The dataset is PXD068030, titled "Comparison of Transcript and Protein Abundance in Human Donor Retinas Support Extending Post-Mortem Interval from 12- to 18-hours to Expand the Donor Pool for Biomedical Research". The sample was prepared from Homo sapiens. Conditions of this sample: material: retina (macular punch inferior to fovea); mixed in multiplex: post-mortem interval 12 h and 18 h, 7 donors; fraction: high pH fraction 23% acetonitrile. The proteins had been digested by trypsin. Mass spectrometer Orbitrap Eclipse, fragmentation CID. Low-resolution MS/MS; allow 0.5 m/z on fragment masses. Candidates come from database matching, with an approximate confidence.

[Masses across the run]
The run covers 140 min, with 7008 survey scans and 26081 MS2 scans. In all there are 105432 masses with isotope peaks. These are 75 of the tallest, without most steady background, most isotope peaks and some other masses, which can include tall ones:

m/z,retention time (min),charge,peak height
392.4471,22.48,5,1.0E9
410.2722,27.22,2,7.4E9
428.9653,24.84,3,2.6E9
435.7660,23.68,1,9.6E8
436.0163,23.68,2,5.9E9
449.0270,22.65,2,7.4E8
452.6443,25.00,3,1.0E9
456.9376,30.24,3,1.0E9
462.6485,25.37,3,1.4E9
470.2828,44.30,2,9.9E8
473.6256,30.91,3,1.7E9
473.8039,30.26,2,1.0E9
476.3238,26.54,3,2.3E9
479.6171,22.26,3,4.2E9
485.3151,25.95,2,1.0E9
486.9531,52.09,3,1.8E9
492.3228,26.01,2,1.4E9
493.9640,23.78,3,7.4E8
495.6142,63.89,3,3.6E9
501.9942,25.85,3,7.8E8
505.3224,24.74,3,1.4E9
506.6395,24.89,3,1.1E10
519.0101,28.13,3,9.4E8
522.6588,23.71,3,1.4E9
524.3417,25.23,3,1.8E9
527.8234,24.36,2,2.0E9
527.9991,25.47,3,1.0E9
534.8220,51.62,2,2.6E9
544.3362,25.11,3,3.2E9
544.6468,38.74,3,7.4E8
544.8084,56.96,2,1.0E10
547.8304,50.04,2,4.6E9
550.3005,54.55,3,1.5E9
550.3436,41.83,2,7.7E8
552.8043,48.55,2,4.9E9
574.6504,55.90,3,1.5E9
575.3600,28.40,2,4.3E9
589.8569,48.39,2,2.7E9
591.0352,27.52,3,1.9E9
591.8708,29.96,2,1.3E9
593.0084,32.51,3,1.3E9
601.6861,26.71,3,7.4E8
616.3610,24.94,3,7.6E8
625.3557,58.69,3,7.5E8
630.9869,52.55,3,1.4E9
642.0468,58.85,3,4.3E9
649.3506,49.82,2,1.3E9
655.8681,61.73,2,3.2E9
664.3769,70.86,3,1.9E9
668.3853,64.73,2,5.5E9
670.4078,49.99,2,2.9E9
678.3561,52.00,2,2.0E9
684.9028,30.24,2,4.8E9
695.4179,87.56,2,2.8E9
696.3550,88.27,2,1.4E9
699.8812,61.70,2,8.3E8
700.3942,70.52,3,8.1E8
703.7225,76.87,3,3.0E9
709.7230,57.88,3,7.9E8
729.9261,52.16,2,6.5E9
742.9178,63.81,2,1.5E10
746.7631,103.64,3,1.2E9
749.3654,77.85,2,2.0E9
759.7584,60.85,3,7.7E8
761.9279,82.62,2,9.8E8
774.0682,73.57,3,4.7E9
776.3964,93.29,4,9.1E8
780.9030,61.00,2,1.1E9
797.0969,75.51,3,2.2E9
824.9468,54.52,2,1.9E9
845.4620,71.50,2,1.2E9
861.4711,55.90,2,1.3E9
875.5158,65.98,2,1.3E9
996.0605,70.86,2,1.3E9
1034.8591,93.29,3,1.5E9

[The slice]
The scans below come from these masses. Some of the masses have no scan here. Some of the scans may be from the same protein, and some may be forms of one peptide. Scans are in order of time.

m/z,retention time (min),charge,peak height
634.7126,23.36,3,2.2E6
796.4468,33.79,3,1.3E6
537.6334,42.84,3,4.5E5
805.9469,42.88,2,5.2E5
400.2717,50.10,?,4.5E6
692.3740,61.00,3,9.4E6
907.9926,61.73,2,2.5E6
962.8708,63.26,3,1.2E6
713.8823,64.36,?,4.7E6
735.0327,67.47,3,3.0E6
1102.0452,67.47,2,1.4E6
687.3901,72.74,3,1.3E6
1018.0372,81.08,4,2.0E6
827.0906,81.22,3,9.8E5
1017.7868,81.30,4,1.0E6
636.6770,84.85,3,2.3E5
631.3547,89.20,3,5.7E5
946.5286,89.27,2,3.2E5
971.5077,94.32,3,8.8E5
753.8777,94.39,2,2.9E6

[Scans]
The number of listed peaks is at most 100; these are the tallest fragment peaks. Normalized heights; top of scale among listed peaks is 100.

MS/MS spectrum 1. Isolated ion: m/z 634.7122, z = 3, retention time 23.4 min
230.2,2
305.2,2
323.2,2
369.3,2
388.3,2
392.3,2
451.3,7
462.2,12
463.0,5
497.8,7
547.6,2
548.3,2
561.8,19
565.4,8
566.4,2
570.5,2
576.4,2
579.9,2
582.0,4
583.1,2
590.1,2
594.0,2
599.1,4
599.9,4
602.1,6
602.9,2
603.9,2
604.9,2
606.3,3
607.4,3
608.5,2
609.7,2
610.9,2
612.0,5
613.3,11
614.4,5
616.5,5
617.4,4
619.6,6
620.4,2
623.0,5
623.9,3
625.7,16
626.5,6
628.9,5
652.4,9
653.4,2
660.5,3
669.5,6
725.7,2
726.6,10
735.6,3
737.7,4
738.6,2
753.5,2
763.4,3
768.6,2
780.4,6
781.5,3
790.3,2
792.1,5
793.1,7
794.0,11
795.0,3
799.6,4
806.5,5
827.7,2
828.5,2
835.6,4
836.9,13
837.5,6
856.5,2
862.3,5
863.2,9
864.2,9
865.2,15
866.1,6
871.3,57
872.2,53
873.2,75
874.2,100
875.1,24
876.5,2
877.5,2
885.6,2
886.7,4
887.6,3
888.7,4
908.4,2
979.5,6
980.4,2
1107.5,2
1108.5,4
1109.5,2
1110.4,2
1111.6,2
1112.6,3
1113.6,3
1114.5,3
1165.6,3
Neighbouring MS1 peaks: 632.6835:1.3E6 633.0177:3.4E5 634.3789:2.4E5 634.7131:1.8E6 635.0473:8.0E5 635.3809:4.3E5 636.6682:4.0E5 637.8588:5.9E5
Shortlist:
* [+304.2071]-K[+304.2071]GEAQQSNK[+304.2071] (0.99)
Peak assignments:
* 451.3 = y1+
* 462.2 = b3++
* 561.8 = b5++
* 565.4 = y2+
* 566.4 = y2+ iso1
* 625.7 = b6++
* 652.4 = y3+
* 653.4 = y3+ iso1
* 726.6 = b8++
* 780.4 = y4+
* 781.5 = y4+ iso1
* 908.4 = y5+
* 979.5 = y6+
* 980.4 = y6+ iso1
* 1108.5 = y7+
* 1109.5 = y7+ iso1
* 1165.6 = y8+

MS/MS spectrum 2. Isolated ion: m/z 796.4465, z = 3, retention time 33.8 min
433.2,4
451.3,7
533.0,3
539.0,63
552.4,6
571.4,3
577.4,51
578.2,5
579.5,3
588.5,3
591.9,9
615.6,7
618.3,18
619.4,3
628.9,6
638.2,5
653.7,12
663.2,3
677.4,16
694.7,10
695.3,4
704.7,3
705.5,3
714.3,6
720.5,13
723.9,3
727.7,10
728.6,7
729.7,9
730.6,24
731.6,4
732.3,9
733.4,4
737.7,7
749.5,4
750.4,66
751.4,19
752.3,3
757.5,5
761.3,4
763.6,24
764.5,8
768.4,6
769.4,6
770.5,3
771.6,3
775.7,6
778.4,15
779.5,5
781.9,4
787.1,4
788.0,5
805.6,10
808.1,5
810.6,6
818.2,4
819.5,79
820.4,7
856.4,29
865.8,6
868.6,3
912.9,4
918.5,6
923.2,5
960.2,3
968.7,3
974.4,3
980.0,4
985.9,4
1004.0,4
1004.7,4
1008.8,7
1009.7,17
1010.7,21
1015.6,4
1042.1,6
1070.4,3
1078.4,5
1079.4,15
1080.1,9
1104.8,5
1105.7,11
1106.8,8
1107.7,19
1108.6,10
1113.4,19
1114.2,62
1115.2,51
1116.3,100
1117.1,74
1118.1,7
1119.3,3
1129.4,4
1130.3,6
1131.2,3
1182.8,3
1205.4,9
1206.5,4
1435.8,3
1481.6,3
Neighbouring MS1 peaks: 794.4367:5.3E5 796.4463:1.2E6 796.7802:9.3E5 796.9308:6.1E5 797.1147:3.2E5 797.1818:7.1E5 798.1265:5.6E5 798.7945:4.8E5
Shortlist:
* [+42.0106]-GEEANDDK[+304.2071]K[+304.2071]PTTK[+304.2071] (0.99)
Peak assignments:
* 451.3 = y1+
* 539.0 = y6+++
* 552.4 = y2+
* 577.4 = y7+++
* 591.9 = y5++
* 653.7 = y9+++ or y3+
* 677.4 = y10+++
* 720.5 = y11+++
* 732.3 = y4-H2O+
* 733.4 = y4-H2O+ iso1
* 750.4 = y4+
* 751.4 = y4+ iso1
* 763.6 = y12+++
* 808.1 = y6++
* 819.5 = b9++
* 918.5 = b11++
* 923.2 = y8++
* 1015.6 = y10++
* 1182.8 = y5+
* 1205.4 = b8+
* 1206.5 = b8+ iso1

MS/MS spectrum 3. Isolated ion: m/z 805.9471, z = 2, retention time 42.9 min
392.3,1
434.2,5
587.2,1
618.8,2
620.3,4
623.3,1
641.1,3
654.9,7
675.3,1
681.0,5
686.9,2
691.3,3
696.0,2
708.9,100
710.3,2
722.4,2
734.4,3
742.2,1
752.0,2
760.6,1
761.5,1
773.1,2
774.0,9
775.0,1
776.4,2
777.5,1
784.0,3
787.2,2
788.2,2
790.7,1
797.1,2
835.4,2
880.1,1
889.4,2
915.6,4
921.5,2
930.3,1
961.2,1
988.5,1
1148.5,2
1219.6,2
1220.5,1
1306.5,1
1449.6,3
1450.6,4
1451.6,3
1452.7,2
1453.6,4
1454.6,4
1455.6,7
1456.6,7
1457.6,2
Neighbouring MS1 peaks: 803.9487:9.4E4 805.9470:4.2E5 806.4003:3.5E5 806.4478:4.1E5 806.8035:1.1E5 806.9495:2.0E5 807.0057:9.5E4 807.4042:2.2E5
Shortlist:
* [+304.2071]-SAC[+57.0215]VLTTQAVTR (0.90)
Peak assignments:
* 722.4 = b4+
* 776.4 = y7+
* 777.5 = y7+ iso1
* 797.1 = precursor-H2O++

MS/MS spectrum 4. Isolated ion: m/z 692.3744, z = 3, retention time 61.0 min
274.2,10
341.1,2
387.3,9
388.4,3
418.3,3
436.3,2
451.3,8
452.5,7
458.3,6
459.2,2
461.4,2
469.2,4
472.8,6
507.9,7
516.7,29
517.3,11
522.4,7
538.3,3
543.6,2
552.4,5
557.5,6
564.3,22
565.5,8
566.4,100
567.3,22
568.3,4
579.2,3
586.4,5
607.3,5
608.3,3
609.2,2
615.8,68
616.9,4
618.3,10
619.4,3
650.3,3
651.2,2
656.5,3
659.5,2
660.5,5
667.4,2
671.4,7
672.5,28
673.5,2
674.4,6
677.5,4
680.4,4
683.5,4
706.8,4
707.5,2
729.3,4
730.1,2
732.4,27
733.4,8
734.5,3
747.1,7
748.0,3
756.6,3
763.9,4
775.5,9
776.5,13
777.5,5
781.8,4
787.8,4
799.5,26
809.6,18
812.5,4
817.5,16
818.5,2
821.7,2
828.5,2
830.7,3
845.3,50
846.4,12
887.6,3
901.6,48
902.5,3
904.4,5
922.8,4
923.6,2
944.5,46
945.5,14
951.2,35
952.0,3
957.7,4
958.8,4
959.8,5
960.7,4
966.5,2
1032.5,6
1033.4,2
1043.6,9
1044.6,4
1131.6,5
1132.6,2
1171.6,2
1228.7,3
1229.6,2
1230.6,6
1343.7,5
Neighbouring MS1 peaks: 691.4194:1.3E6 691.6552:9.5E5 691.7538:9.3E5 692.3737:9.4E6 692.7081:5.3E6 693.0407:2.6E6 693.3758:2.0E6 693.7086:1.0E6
Shortlist:
* [+304.2071]-MQPDQQVVINC[+57.0215]AIVR (0.99)
Peak assignments:
* 274.2 = y2+
* 387.3 = y3+
* 436.3 = b1+
* 458.3 = y4+
* 459.2 = y4+ iso1
* 472.8 = y8++
* 516.7 = b6++
* 522.4 = y9++
* 564.3 = b2+
* 565.5 = b2+ iso1
* 566.4 = b7++
* 586.4 = y10++
* 615.8 = b8++
* 618.3 = y5+
* 619.4 = y5+ iso1
* 672.5 = b9++
* 732.4 = y6+
* 733.4 = y6+ iso1
* 776.5 = b4+
* 777.5 = b4+ iso1
* 809.6 = b11++
* 845.3 = y7+ or b12++
* 901.6 = b13++
* 904.4 = b5+
* 944.5 = y8+
* 945.5 = y8+ iso1
* 951.2 = b14++
* 1032.5 = b6+
* 1033.4 = b6+ iso1
* 1043.6 = y9+
* 1044.6 = y9+ iso1
* 1131.6 = b7+
* 1132.6 = b7+ iso1
* 1171.6 = y10+
* 1230.6 = b8+
* 1343.7 = b9+

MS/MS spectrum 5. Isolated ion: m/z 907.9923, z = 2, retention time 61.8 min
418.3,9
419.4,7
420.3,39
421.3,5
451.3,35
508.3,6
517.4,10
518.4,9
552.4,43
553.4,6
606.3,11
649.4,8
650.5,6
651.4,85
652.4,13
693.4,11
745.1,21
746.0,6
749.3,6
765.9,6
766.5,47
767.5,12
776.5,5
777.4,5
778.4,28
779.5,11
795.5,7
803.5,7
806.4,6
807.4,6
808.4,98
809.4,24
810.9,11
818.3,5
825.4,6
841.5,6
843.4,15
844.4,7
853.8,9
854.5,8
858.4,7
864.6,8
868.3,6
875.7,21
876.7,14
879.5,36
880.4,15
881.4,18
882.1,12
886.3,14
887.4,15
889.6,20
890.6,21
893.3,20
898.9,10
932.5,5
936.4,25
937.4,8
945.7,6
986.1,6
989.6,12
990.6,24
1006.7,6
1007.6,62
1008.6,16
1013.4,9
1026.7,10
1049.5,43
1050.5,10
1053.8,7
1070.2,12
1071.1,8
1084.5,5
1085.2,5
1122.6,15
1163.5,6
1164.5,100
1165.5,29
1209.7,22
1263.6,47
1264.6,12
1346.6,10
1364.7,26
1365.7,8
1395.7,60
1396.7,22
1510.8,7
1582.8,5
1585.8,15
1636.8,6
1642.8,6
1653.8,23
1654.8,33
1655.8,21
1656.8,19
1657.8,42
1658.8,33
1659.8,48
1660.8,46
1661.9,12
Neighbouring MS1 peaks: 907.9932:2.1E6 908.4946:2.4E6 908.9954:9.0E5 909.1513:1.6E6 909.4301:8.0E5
Shortlist:
* [+304.2071]-DWSDQIDVTK[+304.2071] (0.99)
Peak assignments:
* 420.3 = b1+
* 421.3 = b1+ iso1
* 451.3 = y1+
* 552.4 = y2+
* 553.4 = y2+ iso1
* 606.3 = b2+
* 651.4 = y3+
* 652.4 = y3+ iso1
* 693.4 = b3+
* 749.3 = y4-NH3+
* 766.5 = y4+
* 767.5 = y4+ iso1
* 808.4 = b4+
* 809.4 = b4+ iso1
* 879.5 = y5+
* 880.4 = y5+ iso1
* 898.9 = precursor-H2O++
* 936.4 = b5+
* 937.4 = b5+ iso1
* 989.6 = y6-H2O+
* 990.6 = y6-NH3+
* 1007.6 = y6+
* 1008.6 = y6+ iso1
* 1049.5 = b6+
* 1050.5 = b6+ iso1
* 1122.6 = y7+
* 1164.5 = b7+
* 1165.5 = b7+ iso1
* 1209.7 = y8+
* 1263.6 = b8+
* 1264.6 = b8+ iso1
* 1346.6 = b9-H2O+
* 1364.7 = b9+
* 1365.7 = b9+ iso1
* 1395.7 = y9+
* 1396.7 = y9+ iso1

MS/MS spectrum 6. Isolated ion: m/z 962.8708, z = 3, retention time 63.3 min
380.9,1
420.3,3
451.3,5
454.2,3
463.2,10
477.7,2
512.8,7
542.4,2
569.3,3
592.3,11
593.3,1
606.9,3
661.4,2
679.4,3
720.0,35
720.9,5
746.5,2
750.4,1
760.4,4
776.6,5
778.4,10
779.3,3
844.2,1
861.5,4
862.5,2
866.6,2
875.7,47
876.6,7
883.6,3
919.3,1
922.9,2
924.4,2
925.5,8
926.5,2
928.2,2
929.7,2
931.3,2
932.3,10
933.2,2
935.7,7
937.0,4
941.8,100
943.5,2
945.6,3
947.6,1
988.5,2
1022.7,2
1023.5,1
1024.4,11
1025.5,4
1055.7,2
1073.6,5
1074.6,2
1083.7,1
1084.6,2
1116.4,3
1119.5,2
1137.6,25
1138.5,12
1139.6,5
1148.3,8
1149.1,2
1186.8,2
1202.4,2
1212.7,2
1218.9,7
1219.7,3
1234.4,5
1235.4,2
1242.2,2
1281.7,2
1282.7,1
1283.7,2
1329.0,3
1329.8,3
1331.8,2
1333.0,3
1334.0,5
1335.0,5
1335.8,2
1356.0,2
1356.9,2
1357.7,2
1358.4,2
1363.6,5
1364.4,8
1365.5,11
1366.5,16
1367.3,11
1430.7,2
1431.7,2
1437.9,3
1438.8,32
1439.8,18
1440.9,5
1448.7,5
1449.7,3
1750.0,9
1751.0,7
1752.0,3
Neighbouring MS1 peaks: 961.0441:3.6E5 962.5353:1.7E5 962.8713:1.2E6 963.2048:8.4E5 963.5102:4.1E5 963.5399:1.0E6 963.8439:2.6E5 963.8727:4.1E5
Shortlist:
* [+304.2071]-DGDSVM[+15.9949]VLPTIPEEEAK[+304.2071]K[+304.2071] (0.99)
Peak assignments:
* 420.3 = b1+
* 451.3 = y1+
* 463.2 = b6++
* 592.3 = b3+
* 593.3 = b3+ iso1
* 606.9 = y5++
* 679.4 = b4+
* 720.0 = y7++
* 760.4 = b5-H2O+
* 776.6 = y8++
* 778.4 = b5+
* 779.3 = b5+ iso1
* 875.7 = y10++
* 883.6 = y2+
* 925.5 = b6+
* 926.5 = b6+ iso1
* 932.3 = y11++
* 1024.4 = b7+
* 1025.5 = b7+ iso1
* 1119.5 = b8-H2O+
* 1137.6 = b8+
* 1138.5 = b8+ iso1
* 1148.3 = y15++
* 1218.9 = b17++
* 1234.4 = y17++
* 1430.7 = b11-H2O+
* 1438.8 = y7+
* 1439.8 = y7+ iso1
* 1448.7 = b11+
* 1449.7 = b11+ iso1
* 1750.0 = y10+
* 1751.0 = y10+ iso1

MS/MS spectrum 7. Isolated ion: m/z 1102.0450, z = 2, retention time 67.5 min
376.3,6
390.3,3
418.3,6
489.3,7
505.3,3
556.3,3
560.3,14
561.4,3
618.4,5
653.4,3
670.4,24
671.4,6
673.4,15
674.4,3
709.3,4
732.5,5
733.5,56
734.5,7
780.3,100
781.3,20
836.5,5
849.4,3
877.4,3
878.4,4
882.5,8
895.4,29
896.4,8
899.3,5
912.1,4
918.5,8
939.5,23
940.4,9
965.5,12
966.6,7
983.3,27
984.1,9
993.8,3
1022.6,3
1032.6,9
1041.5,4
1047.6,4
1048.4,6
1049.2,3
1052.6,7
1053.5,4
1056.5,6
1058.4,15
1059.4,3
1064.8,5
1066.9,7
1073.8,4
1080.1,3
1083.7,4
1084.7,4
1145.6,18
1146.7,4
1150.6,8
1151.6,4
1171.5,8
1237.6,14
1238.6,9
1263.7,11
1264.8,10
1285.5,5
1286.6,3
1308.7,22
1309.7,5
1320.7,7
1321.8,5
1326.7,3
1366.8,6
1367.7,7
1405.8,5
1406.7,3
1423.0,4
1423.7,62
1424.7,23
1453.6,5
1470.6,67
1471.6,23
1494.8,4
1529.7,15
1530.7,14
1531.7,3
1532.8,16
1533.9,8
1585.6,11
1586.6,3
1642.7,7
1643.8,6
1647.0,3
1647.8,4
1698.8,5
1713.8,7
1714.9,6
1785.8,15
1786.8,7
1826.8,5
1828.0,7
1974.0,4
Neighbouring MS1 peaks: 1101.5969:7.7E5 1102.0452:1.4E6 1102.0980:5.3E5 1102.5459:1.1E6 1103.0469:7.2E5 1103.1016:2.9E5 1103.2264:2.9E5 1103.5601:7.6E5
Shortlist:
* [+304.2071]-LSLDGQNIYN[+0.9840]AC[+57.0215]C[+57.0215]TLR (0.99)
Peak assignments:
* 390.3 = a1+
* 418.3 = b1+
* 505.3 = b2+
* 618.4 = b3+
* 709.3 = y5+
* 733.5 = b4+
* 734.5 = b4+ iso1
* 780.3 = y6+
* 781.3 = y6+ iso1
* 877.4 = y7-H2O+
* 878.4 = y7-NH3+
* 895.4 = y7+
* 896.4 = y7+ iso1
* 918.5 = b6+
* 1032.6 = b7+
* 1058.4 = y8+
* 1059.4 = y8+ iso1
* 1145.6 = b8+
* 1146.7 = b8+ iso1
* 1171.5 = y9+
* 1285.5 = y10+
* 1286.6 = y10+ iso1
* 1308.7 = b9+
* 1309.7 = b9+ iso1
* 1405.8 = b10-H2O+
* 1423.7 = b10+
* 1424.7 = b10+ iso1
* 1453.6 = y12-NH3+
* 1470.6 = y12+
* 1471.6 = y12+ iso1
* 1494.8 = b11+
* 1585.6 = y13+
* 1586.6 = y13+ iso1
* 1698.8 = y14+
* 1785.8 = y15+

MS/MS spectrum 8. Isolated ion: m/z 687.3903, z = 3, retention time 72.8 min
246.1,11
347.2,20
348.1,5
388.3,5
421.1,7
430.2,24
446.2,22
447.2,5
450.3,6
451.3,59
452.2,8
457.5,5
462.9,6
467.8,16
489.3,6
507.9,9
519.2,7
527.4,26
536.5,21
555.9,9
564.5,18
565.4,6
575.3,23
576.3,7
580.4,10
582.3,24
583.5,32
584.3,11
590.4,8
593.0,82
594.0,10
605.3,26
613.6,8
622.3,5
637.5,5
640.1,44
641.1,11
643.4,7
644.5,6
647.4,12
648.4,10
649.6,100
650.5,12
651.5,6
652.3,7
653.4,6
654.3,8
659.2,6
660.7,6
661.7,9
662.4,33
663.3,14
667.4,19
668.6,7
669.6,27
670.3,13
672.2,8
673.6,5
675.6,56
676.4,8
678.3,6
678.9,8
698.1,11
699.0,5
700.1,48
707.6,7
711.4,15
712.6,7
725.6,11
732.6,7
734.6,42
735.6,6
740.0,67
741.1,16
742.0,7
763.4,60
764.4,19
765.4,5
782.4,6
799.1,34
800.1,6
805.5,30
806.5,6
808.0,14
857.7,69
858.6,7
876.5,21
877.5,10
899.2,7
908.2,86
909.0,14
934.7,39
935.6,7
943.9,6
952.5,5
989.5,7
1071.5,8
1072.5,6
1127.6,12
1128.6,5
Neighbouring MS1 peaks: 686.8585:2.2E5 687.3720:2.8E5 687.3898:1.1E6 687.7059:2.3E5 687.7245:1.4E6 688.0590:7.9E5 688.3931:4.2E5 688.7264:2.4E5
Shortlist:
* [+304.2071]-AITGPPTELITSEVTAR (0.99)
Peak assignments:
* 246.1 = y2+
* 347.2 = y3+
* 446.2 = y4+
* 447.2 = y4+ iso1
* 489.3 = b2+
* 527.4 = b8-H2O++
* 536.5 = b8++
* 575.3 = y5+
* 576.3 = y5+ iso1
* 590.4 = b3+
* 593.0 = b9++
* 647.4 = b4+
* 649.6 = b10++
* 662.4 = y6+
* 663.3 = y6+ iso1
* 700.1 = b11++
* 707.6 = y13++
* 734.6 = b12-H2O++
* 763.4 = y7+
* 764.4 = y7+ iso1
* 799.1 = b13-H2O++
* 808.0 = b13++
* 857.7 = b14++
* 876.5 = y8+
* 877.5 = y8+ iso1
* 908.2 = b15++
* 934.7 = b16-H2O++
* 989.5 = y9+

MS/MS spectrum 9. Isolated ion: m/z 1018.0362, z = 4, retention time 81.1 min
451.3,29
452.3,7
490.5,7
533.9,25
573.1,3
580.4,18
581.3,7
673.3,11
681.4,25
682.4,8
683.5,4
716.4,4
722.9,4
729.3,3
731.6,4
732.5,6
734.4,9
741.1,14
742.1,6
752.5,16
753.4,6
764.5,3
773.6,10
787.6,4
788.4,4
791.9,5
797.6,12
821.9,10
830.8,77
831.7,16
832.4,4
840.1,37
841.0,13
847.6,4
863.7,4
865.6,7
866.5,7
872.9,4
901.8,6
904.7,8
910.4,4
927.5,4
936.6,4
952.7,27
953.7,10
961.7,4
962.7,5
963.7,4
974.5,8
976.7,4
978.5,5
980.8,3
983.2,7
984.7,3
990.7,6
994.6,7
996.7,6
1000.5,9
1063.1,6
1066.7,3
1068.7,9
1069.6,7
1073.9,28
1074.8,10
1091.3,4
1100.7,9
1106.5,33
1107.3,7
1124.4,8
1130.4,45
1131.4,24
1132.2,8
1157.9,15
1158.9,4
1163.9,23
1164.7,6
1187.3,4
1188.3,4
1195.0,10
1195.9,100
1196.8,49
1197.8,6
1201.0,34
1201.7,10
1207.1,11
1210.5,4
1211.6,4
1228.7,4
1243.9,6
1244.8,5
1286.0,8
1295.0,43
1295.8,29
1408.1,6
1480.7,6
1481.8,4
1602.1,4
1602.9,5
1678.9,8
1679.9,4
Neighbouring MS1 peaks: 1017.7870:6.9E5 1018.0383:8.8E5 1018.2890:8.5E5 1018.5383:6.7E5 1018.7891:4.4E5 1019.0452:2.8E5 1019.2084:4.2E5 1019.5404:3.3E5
Shortlist:
* [+304.2071]-K[+304.2071]LESPPPSTNPFLEDEPTPEMEELATEK[+304.2071] via the M+1 peak (0.85)
* [+304.2071]-K[+304.2071]LESPPPSTN[+0.9840]PFLEDEPTPEMEELATEK[+304.2071] (0.15)
Deamidation and a 13C precursor both add about 1 Da.
Peak assignments for the first candidate:
* 451.3 = y1+
* 452.3 = y1+ iso1
* 533.9 = b4++
* 580.4 = y2+
* 581.3 = y2+ iso1
* 681.4 = y3+
* 682.4 = y3+ iso1
* 734.4 = y4-H2O+
* 741.1 = y10++
* 752.5 = y4+
* 753.4 = y4+ iso1
* 773.6 = b9++
* 830.8 = b10++
* 840.1 = y12++
* 847.6 = y5-H2O+
* 865.6 = y5+
* 952.7 = b12++
* 961.7 = b3-H2O+
* 962.7 = b3-NH3+
* 963.7 = b3-NH3+ iso1
* 976.7 = y6-H2O+
* 994.6 = y6+
* 1066.7 = b4+
* 1073.9 = b14++
* 1195.9 = b16++
* 1286.0 = b18-H2O++
* 1295.0 = b18++
* 1480.7 = y10+
* 1481.8 = y10+ iso1
* 1678.9 = y12+
* 1679.9 = y12+ iso1

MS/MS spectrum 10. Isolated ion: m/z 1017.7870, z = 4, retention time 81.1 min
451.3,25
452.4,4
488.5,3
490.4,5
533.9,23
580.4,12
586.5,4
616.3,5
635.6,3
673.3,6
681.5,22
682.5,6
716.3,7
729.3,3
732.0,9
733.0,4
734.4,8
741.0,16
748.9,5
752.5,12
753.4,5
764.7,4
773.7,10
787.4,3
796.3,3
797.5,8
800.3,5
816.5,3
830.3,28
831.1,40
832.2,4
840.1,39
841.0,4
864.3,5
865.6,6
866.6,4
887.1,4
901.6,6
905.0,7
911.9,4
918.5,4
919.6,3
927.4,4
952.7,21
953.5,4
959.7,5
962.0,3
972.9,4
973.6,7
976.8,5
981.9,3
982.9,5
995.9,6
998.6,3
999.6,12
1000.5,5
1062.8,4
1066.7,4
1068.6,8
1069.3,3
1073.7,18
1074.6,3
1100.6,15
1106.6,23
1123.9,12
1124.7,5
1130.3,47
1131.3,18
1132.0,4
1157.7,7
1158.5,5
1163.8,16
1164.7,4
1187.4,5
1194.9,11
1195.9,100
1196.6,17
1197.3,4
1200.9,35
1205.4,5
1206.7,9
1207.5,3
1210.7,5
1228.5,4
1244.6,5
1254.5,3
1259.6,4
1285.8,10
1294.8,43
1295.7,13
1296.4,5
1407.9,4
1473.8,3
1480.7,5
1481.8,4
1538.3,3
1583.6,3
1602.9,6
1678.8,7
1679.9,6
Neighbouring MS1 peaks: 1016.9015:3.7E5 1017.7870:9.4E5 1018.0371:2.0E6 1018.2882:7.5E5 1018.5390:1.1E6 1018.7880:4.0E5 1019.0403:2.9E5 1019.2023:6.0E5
Shortlist:
* [+304.2071]-K[+304.2071]LESPPPSTNPFLEDEPTPEMEELATEK[+304.2071] (0.99)
Peak assignments:
* 451.3 = y1+
* 452.4 = y1+ iso1
* 533.9 = b4++
* 580.4 = y2+
* 681.5 = y3+
* 682.5 = y3+ iso1
* 734.4 = y4-H2O+
* 741.0 = y10++
* 752.5 = y4+
* 753.4 = y4+ iso1
* 773.7 = b9++
* 840.1 = y12++
* 865.6 = y5+
* 866.6 = y5+ iso1
* 952.7 = b12++
* 962.0 = y14++
* 1066.7 = b4+
* 1073.7 = b14++
* 1106.6 = y7-NH3+
* 1163.8 = b5+
* 1164.7 = b5+ iso1
* 1195.9 = b16++
* 1196.6 = y18-NH3++ or y18-H2O++
* 1285.8 = b18-H2O++
* 1294.8 = b18++
* 1407.9 = b20++
* 1480.7 = y10+
* 1481.8 = y10+ iso1
* 1678.8 = y12+
* 1679.9 = y12+ iso1

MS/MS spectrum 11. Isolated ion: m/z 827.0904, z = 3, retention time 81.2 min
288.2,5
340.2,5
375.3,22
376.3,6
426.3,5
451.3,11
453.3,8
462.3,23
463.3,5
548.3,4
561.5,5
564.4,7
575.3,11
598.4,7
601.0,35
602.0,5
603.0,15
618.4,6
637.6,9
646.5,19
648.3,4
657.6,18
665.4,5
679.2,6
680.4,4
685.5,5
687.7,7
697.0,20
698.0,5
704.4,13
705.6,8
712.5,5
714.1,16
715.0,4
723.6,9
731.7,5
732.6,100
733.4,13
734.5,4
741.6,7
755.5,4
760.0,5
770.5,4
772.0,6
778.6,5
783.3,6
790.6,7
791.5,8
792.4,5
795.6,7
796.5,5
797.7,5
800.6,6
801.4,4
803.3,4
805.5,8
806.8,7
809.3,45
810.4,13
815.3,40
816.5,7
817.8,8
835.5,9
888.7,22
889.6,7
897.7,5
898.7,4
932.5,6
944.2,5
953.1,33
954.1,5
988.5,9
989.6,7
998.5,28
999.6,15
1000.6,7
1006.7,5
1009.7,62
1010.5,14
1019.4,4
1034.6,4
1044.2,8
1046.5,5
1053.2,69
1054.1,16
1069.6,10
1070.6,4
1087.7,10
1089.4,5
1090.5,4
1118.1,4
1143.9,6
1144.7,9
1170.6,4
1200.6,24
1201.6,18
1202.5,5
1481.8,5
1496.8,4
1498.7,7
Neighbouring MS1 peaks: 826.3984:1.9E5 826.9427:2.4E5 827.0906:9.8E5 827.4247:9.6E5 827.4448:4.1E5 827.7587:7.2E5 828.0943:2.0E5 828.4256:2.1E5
Shortlist:
* [+304.2071]-VTITADTSTDTAYMELSSLR (0.55)
* [+304.2071]-VTITADESTSTAYMELSSLR (0.35)
Another sequence also explains some of the peaks.
Peak assignments for the first candidate:
* 288.2 = y2+
* 375.3 = y3+
* 462.3 = y4+
* 463.3 = y4+ iso1
* 575.3 = y5+
* 618.4 = b3+
* 646.5 = b10-H2O++
* 697.0 = b11-H2O++
* 704.4 = y6+
* 732.6 = b12-H2O++
* 790.6 = b5+
* 835.5 = y7+
* 888.7 = b14++
* 953.1 = b15++
* 998.5 = y8+
* 999.6 = y8+ iso1
* 1006.7 = b7+
* 1009.7 = b16++
* 1044.2 = b17-H2O++
* 1053.2 = b17++
* 1069.6 = y9+
* 1070.6 = y9+ iso1
* 1087.7 = b18-H2O++
* 1170.6 = y10+
* 1481.8 = b12+

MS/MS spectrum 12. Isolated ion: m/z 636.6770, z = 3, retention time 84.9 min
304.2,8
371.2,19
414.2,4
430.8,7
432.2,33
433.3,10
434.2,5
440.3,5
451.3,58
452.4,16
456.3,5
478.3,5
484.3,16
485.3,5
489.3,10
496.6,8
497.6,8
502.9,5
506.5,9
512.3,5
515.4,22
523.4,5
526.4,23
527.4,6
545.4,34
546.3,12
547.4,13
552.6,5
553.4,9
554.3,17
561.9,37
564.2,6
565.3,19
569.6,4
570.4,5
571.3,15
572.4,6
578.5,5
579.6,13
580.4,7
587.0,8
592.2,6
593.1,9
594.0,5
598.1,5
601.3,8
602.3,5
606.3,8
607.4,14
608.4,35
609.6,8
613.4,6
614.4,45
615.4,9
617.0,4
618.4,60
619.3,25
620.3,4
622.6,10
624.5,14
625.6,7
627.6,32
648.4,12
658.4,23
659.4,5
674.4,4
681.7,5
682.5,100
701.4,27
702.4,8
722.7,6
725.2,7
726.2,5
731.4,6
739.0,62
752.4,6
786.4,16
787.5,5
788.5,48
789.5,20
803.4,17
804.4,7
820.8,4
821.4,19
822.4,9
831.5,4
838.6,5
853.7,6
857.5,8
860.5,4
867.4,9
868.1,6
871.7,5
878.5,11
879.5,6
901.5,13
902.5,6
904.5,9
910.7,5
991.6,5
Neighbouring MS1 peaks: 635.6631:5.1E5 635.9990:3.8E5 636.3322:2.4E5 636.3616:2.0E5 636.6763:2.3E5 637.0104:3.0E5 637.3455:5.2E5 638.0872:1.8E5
Shortlist:
* [+304.2071]-QLQDDFAQLLQER (0.90)
Peak assignments:
* 304.2 = y2+
* 414.2 = y3-H2O+
* 432.2 = y3+
* 502.9 = y8++
* 526.4 = b6++
* 545.4 = y4+
* 561.9 = b7++
* 658.4 = y5+
* 659.4 = y5+ iso1
* 674.4 = b3+
* 682.5 = b9++
* 739.0 = b10++
* 786.4 = y6+
* 787.5 = y6+ iso1
* 857.5 = y7+
* 867.4 = b12++
* 904.5 = b5+

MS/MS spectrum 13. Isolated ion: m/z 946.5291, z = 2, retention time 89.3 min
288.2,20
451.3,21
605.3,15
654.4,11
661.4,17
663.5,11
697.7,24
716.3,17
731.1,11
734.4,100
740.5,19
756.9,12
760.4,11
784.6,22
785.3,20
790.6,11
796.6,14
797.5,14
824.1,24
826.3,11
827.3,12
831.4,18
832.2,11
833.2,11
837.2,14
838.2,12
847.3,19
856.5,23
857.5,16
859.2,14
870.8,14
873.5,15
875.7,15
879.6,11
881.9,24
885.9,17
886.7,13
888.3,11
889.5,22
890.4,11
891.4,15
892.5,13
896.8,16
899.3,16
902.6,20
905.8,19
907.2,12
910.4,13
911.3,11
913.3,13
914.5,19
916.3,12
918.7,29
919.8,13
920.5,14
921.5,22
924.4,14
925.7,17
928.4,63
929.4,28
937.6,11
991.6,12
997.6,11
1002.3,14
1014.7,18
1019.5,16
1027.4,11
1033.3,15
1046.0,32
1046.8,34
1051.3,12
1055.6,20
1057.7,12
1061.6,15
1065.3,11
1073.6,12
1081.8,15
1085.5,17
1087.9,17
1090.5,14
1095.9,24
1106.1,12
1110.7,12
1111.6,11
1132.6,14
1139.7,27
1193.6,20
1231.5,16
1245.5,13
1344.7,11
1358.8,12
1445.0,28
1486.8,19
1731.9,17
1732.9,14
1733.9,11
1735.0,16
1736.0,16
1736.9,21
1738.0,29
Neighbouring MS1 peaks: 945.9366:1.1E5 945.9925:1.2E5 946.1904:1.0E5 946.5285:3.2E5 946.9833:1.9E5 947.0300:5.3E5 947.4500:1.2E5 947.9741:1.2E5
Shortlist:
* [+304.2071]-TQLNEELVLLMER (0.90)
Peak assignments:
* 661.4 = y5+
* 760.4 = y6+
* 873.5 = y7+ or b5-NH3+
* 937.6 = precursor-H2O++
* 1019.5 = b6+
* 1132.6 = b7+
* 1231.5 = b8+
* 1245.5 = y10+
* 1344.7 = b9+
* 1358.8 = y11+
* 1486.8 = y12+

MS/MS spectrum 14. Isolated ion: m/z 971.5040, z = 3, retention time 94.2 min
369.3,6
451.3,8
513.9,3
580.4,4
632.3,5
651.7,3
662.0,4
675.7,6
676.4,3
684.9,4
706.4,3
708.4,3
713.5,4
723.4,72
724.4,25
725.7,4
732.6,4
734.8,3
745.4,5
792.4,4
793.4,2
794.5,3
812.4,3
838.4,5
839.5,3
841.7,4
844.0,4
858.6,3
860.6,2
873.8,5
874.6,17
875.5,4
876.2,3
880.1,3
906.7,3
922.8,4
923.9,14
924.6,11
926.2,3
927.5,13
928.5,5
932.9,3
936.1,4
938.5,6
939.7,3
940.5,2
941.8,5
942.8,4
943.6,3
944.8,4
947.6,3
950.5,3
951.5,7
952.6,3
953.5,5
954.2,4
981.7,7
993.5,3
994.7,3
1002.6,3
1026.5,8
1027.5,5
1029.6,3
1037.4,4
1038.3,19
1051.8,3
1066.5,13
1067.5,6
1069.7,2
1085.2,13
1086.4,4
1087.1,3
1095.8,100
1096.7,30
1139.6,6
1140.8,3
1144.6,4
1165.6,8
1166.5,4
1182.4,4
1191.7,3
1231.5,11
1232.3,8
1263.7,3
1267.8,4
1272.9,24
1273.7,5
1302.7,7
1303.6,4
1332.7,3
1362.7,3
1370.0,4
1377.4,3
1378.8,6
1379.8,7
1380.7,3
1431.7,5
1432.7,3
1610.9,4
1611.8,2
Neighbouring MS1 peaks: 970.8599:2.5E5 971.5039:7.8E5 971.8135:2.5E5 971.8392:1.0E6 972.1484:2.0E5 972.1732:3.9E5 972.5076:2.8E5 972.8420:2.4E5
Shortlist:
* [+304.2071]-SYSAVDVLQTLEHVDLDPQEPPR (0.99)
Peak assignments:
* 369.3 = y3+
* 706.4 = y6-NH3+
* 713.5 = b4+
* 723.4 = y6+
* 724.4 = y6+ iso1
* 812.4 = b5+
* 838.4 = y7+
* 839.5 = y7+ iso1
* 874.6 = b13++
* 923.9 = b14++
* 927.5 = b6+
* 928.5 = b6+ iso1
* 951.5 = y8+
* 952.6 = y8+ iso1
* 981.7 = b15++
* 993.5 = y17++
* 1026.5 = b7+
* 1027.5 = b7+ iso1
* 1038.3 = b16++
* 1066.5 = y9+
* 1067.5 = y9+ iso1
* 1095.8 = b17++
* 1139.6 = b8+
* 1140.8 = b8+ iso1
* 1165.6 = y10+
* 1166.5 = y10+ iso1
* 1267.8 = b9+
* 1272.9 = b20++
* 1302.7 = y11+
* 1303.6 = y11+ iso1
* 1431.7 = y12+
* 1432.7 = y12+ iso1
* 1610.9 = b12+
* 1611.8 = b12+ iso1

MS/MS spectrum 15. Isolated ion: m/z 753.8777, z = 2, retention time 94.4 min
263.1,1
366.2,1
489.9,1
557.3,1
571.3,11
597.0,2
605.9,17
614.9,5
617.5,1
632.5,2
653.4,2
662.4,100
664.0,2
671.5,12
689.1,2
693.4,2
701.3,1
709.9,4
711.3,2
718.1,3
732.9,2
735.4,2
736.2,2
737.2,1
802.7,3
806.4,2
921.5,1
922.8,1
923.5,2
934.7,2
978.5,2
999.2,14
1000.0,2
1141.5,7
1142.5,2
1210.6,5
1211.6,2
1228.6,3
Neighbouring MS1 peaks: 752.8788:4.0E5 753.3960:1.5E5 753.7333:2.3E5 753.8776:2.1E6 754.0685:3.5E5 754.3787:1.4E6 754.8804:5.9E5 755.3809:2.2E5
Shortlist:
* [+304.2071]-EMQLDGYSIF (0.90)
Peak assignments:
* 806.4 = b4+
* 921.5 = b5+
* 978.5 = b6+
* 1141.5 = b7+
* 1142.5 = b7+ iso1
* 1210.6 = b8-H2O+
* 1228.6 = b8+

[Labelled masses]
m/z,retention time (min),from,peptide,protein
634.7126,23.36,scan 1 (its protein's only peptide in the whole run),[+304.2071]-K[+304.2071]GEAQQSNK[+304.2071],CGN (rests on one peptide)
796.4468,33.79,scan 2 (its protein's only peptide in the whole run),[+42.0106]-GEEANDDK[+304.2071]K[+304.2071]PTTK[+304.2071],CLP1 (rests on one peptide)
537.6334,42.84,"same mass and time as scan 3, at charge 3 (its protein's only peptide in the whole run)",[+304.2071]-SAC[+57.0215]VLTTQAVTR,DIP2A (rests on one peptide)
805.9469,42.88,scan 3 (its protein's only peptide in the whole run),[+304.2071]-SAC[+57.0215]VLTTQAVTR,DIP2A (rests on one peptide)
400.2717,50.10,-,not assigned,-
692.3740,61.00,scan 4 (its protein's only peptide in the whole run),[+304.2071]-MQPDQQVVINC[+57.0215]AIVR,VASP (rests on one peptide)
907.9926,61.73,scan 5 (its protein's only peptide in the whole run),[+304.2071]-DWSDQIDVTK[+304.2071],RRH (rests on one peptide)
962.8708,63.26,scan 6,[+304.2071]-DGDSVM[+15.9949]VLPTIPEEEAK[+304.2071]K[+304.2071],PRDX6
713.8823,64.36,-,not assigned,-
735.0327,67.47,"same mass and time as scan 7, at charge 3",[+304.2071]-LSLDGQNIYN[+0.9840]AC[+57.0215]C[+57.0215]TLR,PTBP1
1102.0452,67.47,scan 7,[+304.2071]-LSLDGQNIYN[+0.9840]AC[+57.0215]C[+57.0215]TLR,PTBP1
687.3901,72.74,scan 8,[+304.2071]-AITGPPTELITSEVTAR,COL14A1
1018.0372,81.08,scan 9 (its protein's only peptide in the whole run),[+304.2071]-K[+304.2071]LESPPPSTNPFLEDEPTPEMEELATEK[+304.2071] via the M+1 peak,VPS53 (rests on one peptide)
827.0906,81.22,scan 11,[+304.2071]-VTITADTSTDTAYMELSSLR (uncertain),-
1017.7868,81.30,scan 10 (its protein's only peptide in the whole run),[+304.2071]-K[+304.2071]LESPPPSTNPFLEDEPTPEMEELATEK[+304.2071],VPS53 (rests on one peptide)
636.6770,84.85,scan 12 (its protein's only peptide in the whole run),[+304.2071]-QLQDDFAQLLQER,LZTS2 (rests on one peptide)
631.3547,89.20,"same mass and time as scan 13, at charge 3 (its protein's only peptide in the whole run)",[+304.2071]-TQLNEELVLLMER,NPR2 (rests on one peptide)
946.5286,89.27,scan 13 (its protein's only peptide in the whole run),[+304.2071]-TQLNEELVLLMER,NPR2 (rests on one peptide)
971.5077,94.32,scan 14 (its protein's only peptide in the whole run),[+304.2071]-SYSAVDVLQTLEHVDLDPQEPPR,MCAT (rests on one peptide)
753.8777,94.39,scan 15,[+304.2071]-EMQLDGYSIF,COL14A1

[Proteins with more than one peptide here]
- Scans 8 and 15: 2 peptides of Collagen alpha-1(XIV) chain (COL14A1, Q05707). These scans cover residues 351-367 and 1156-1165 of its 1796 residues.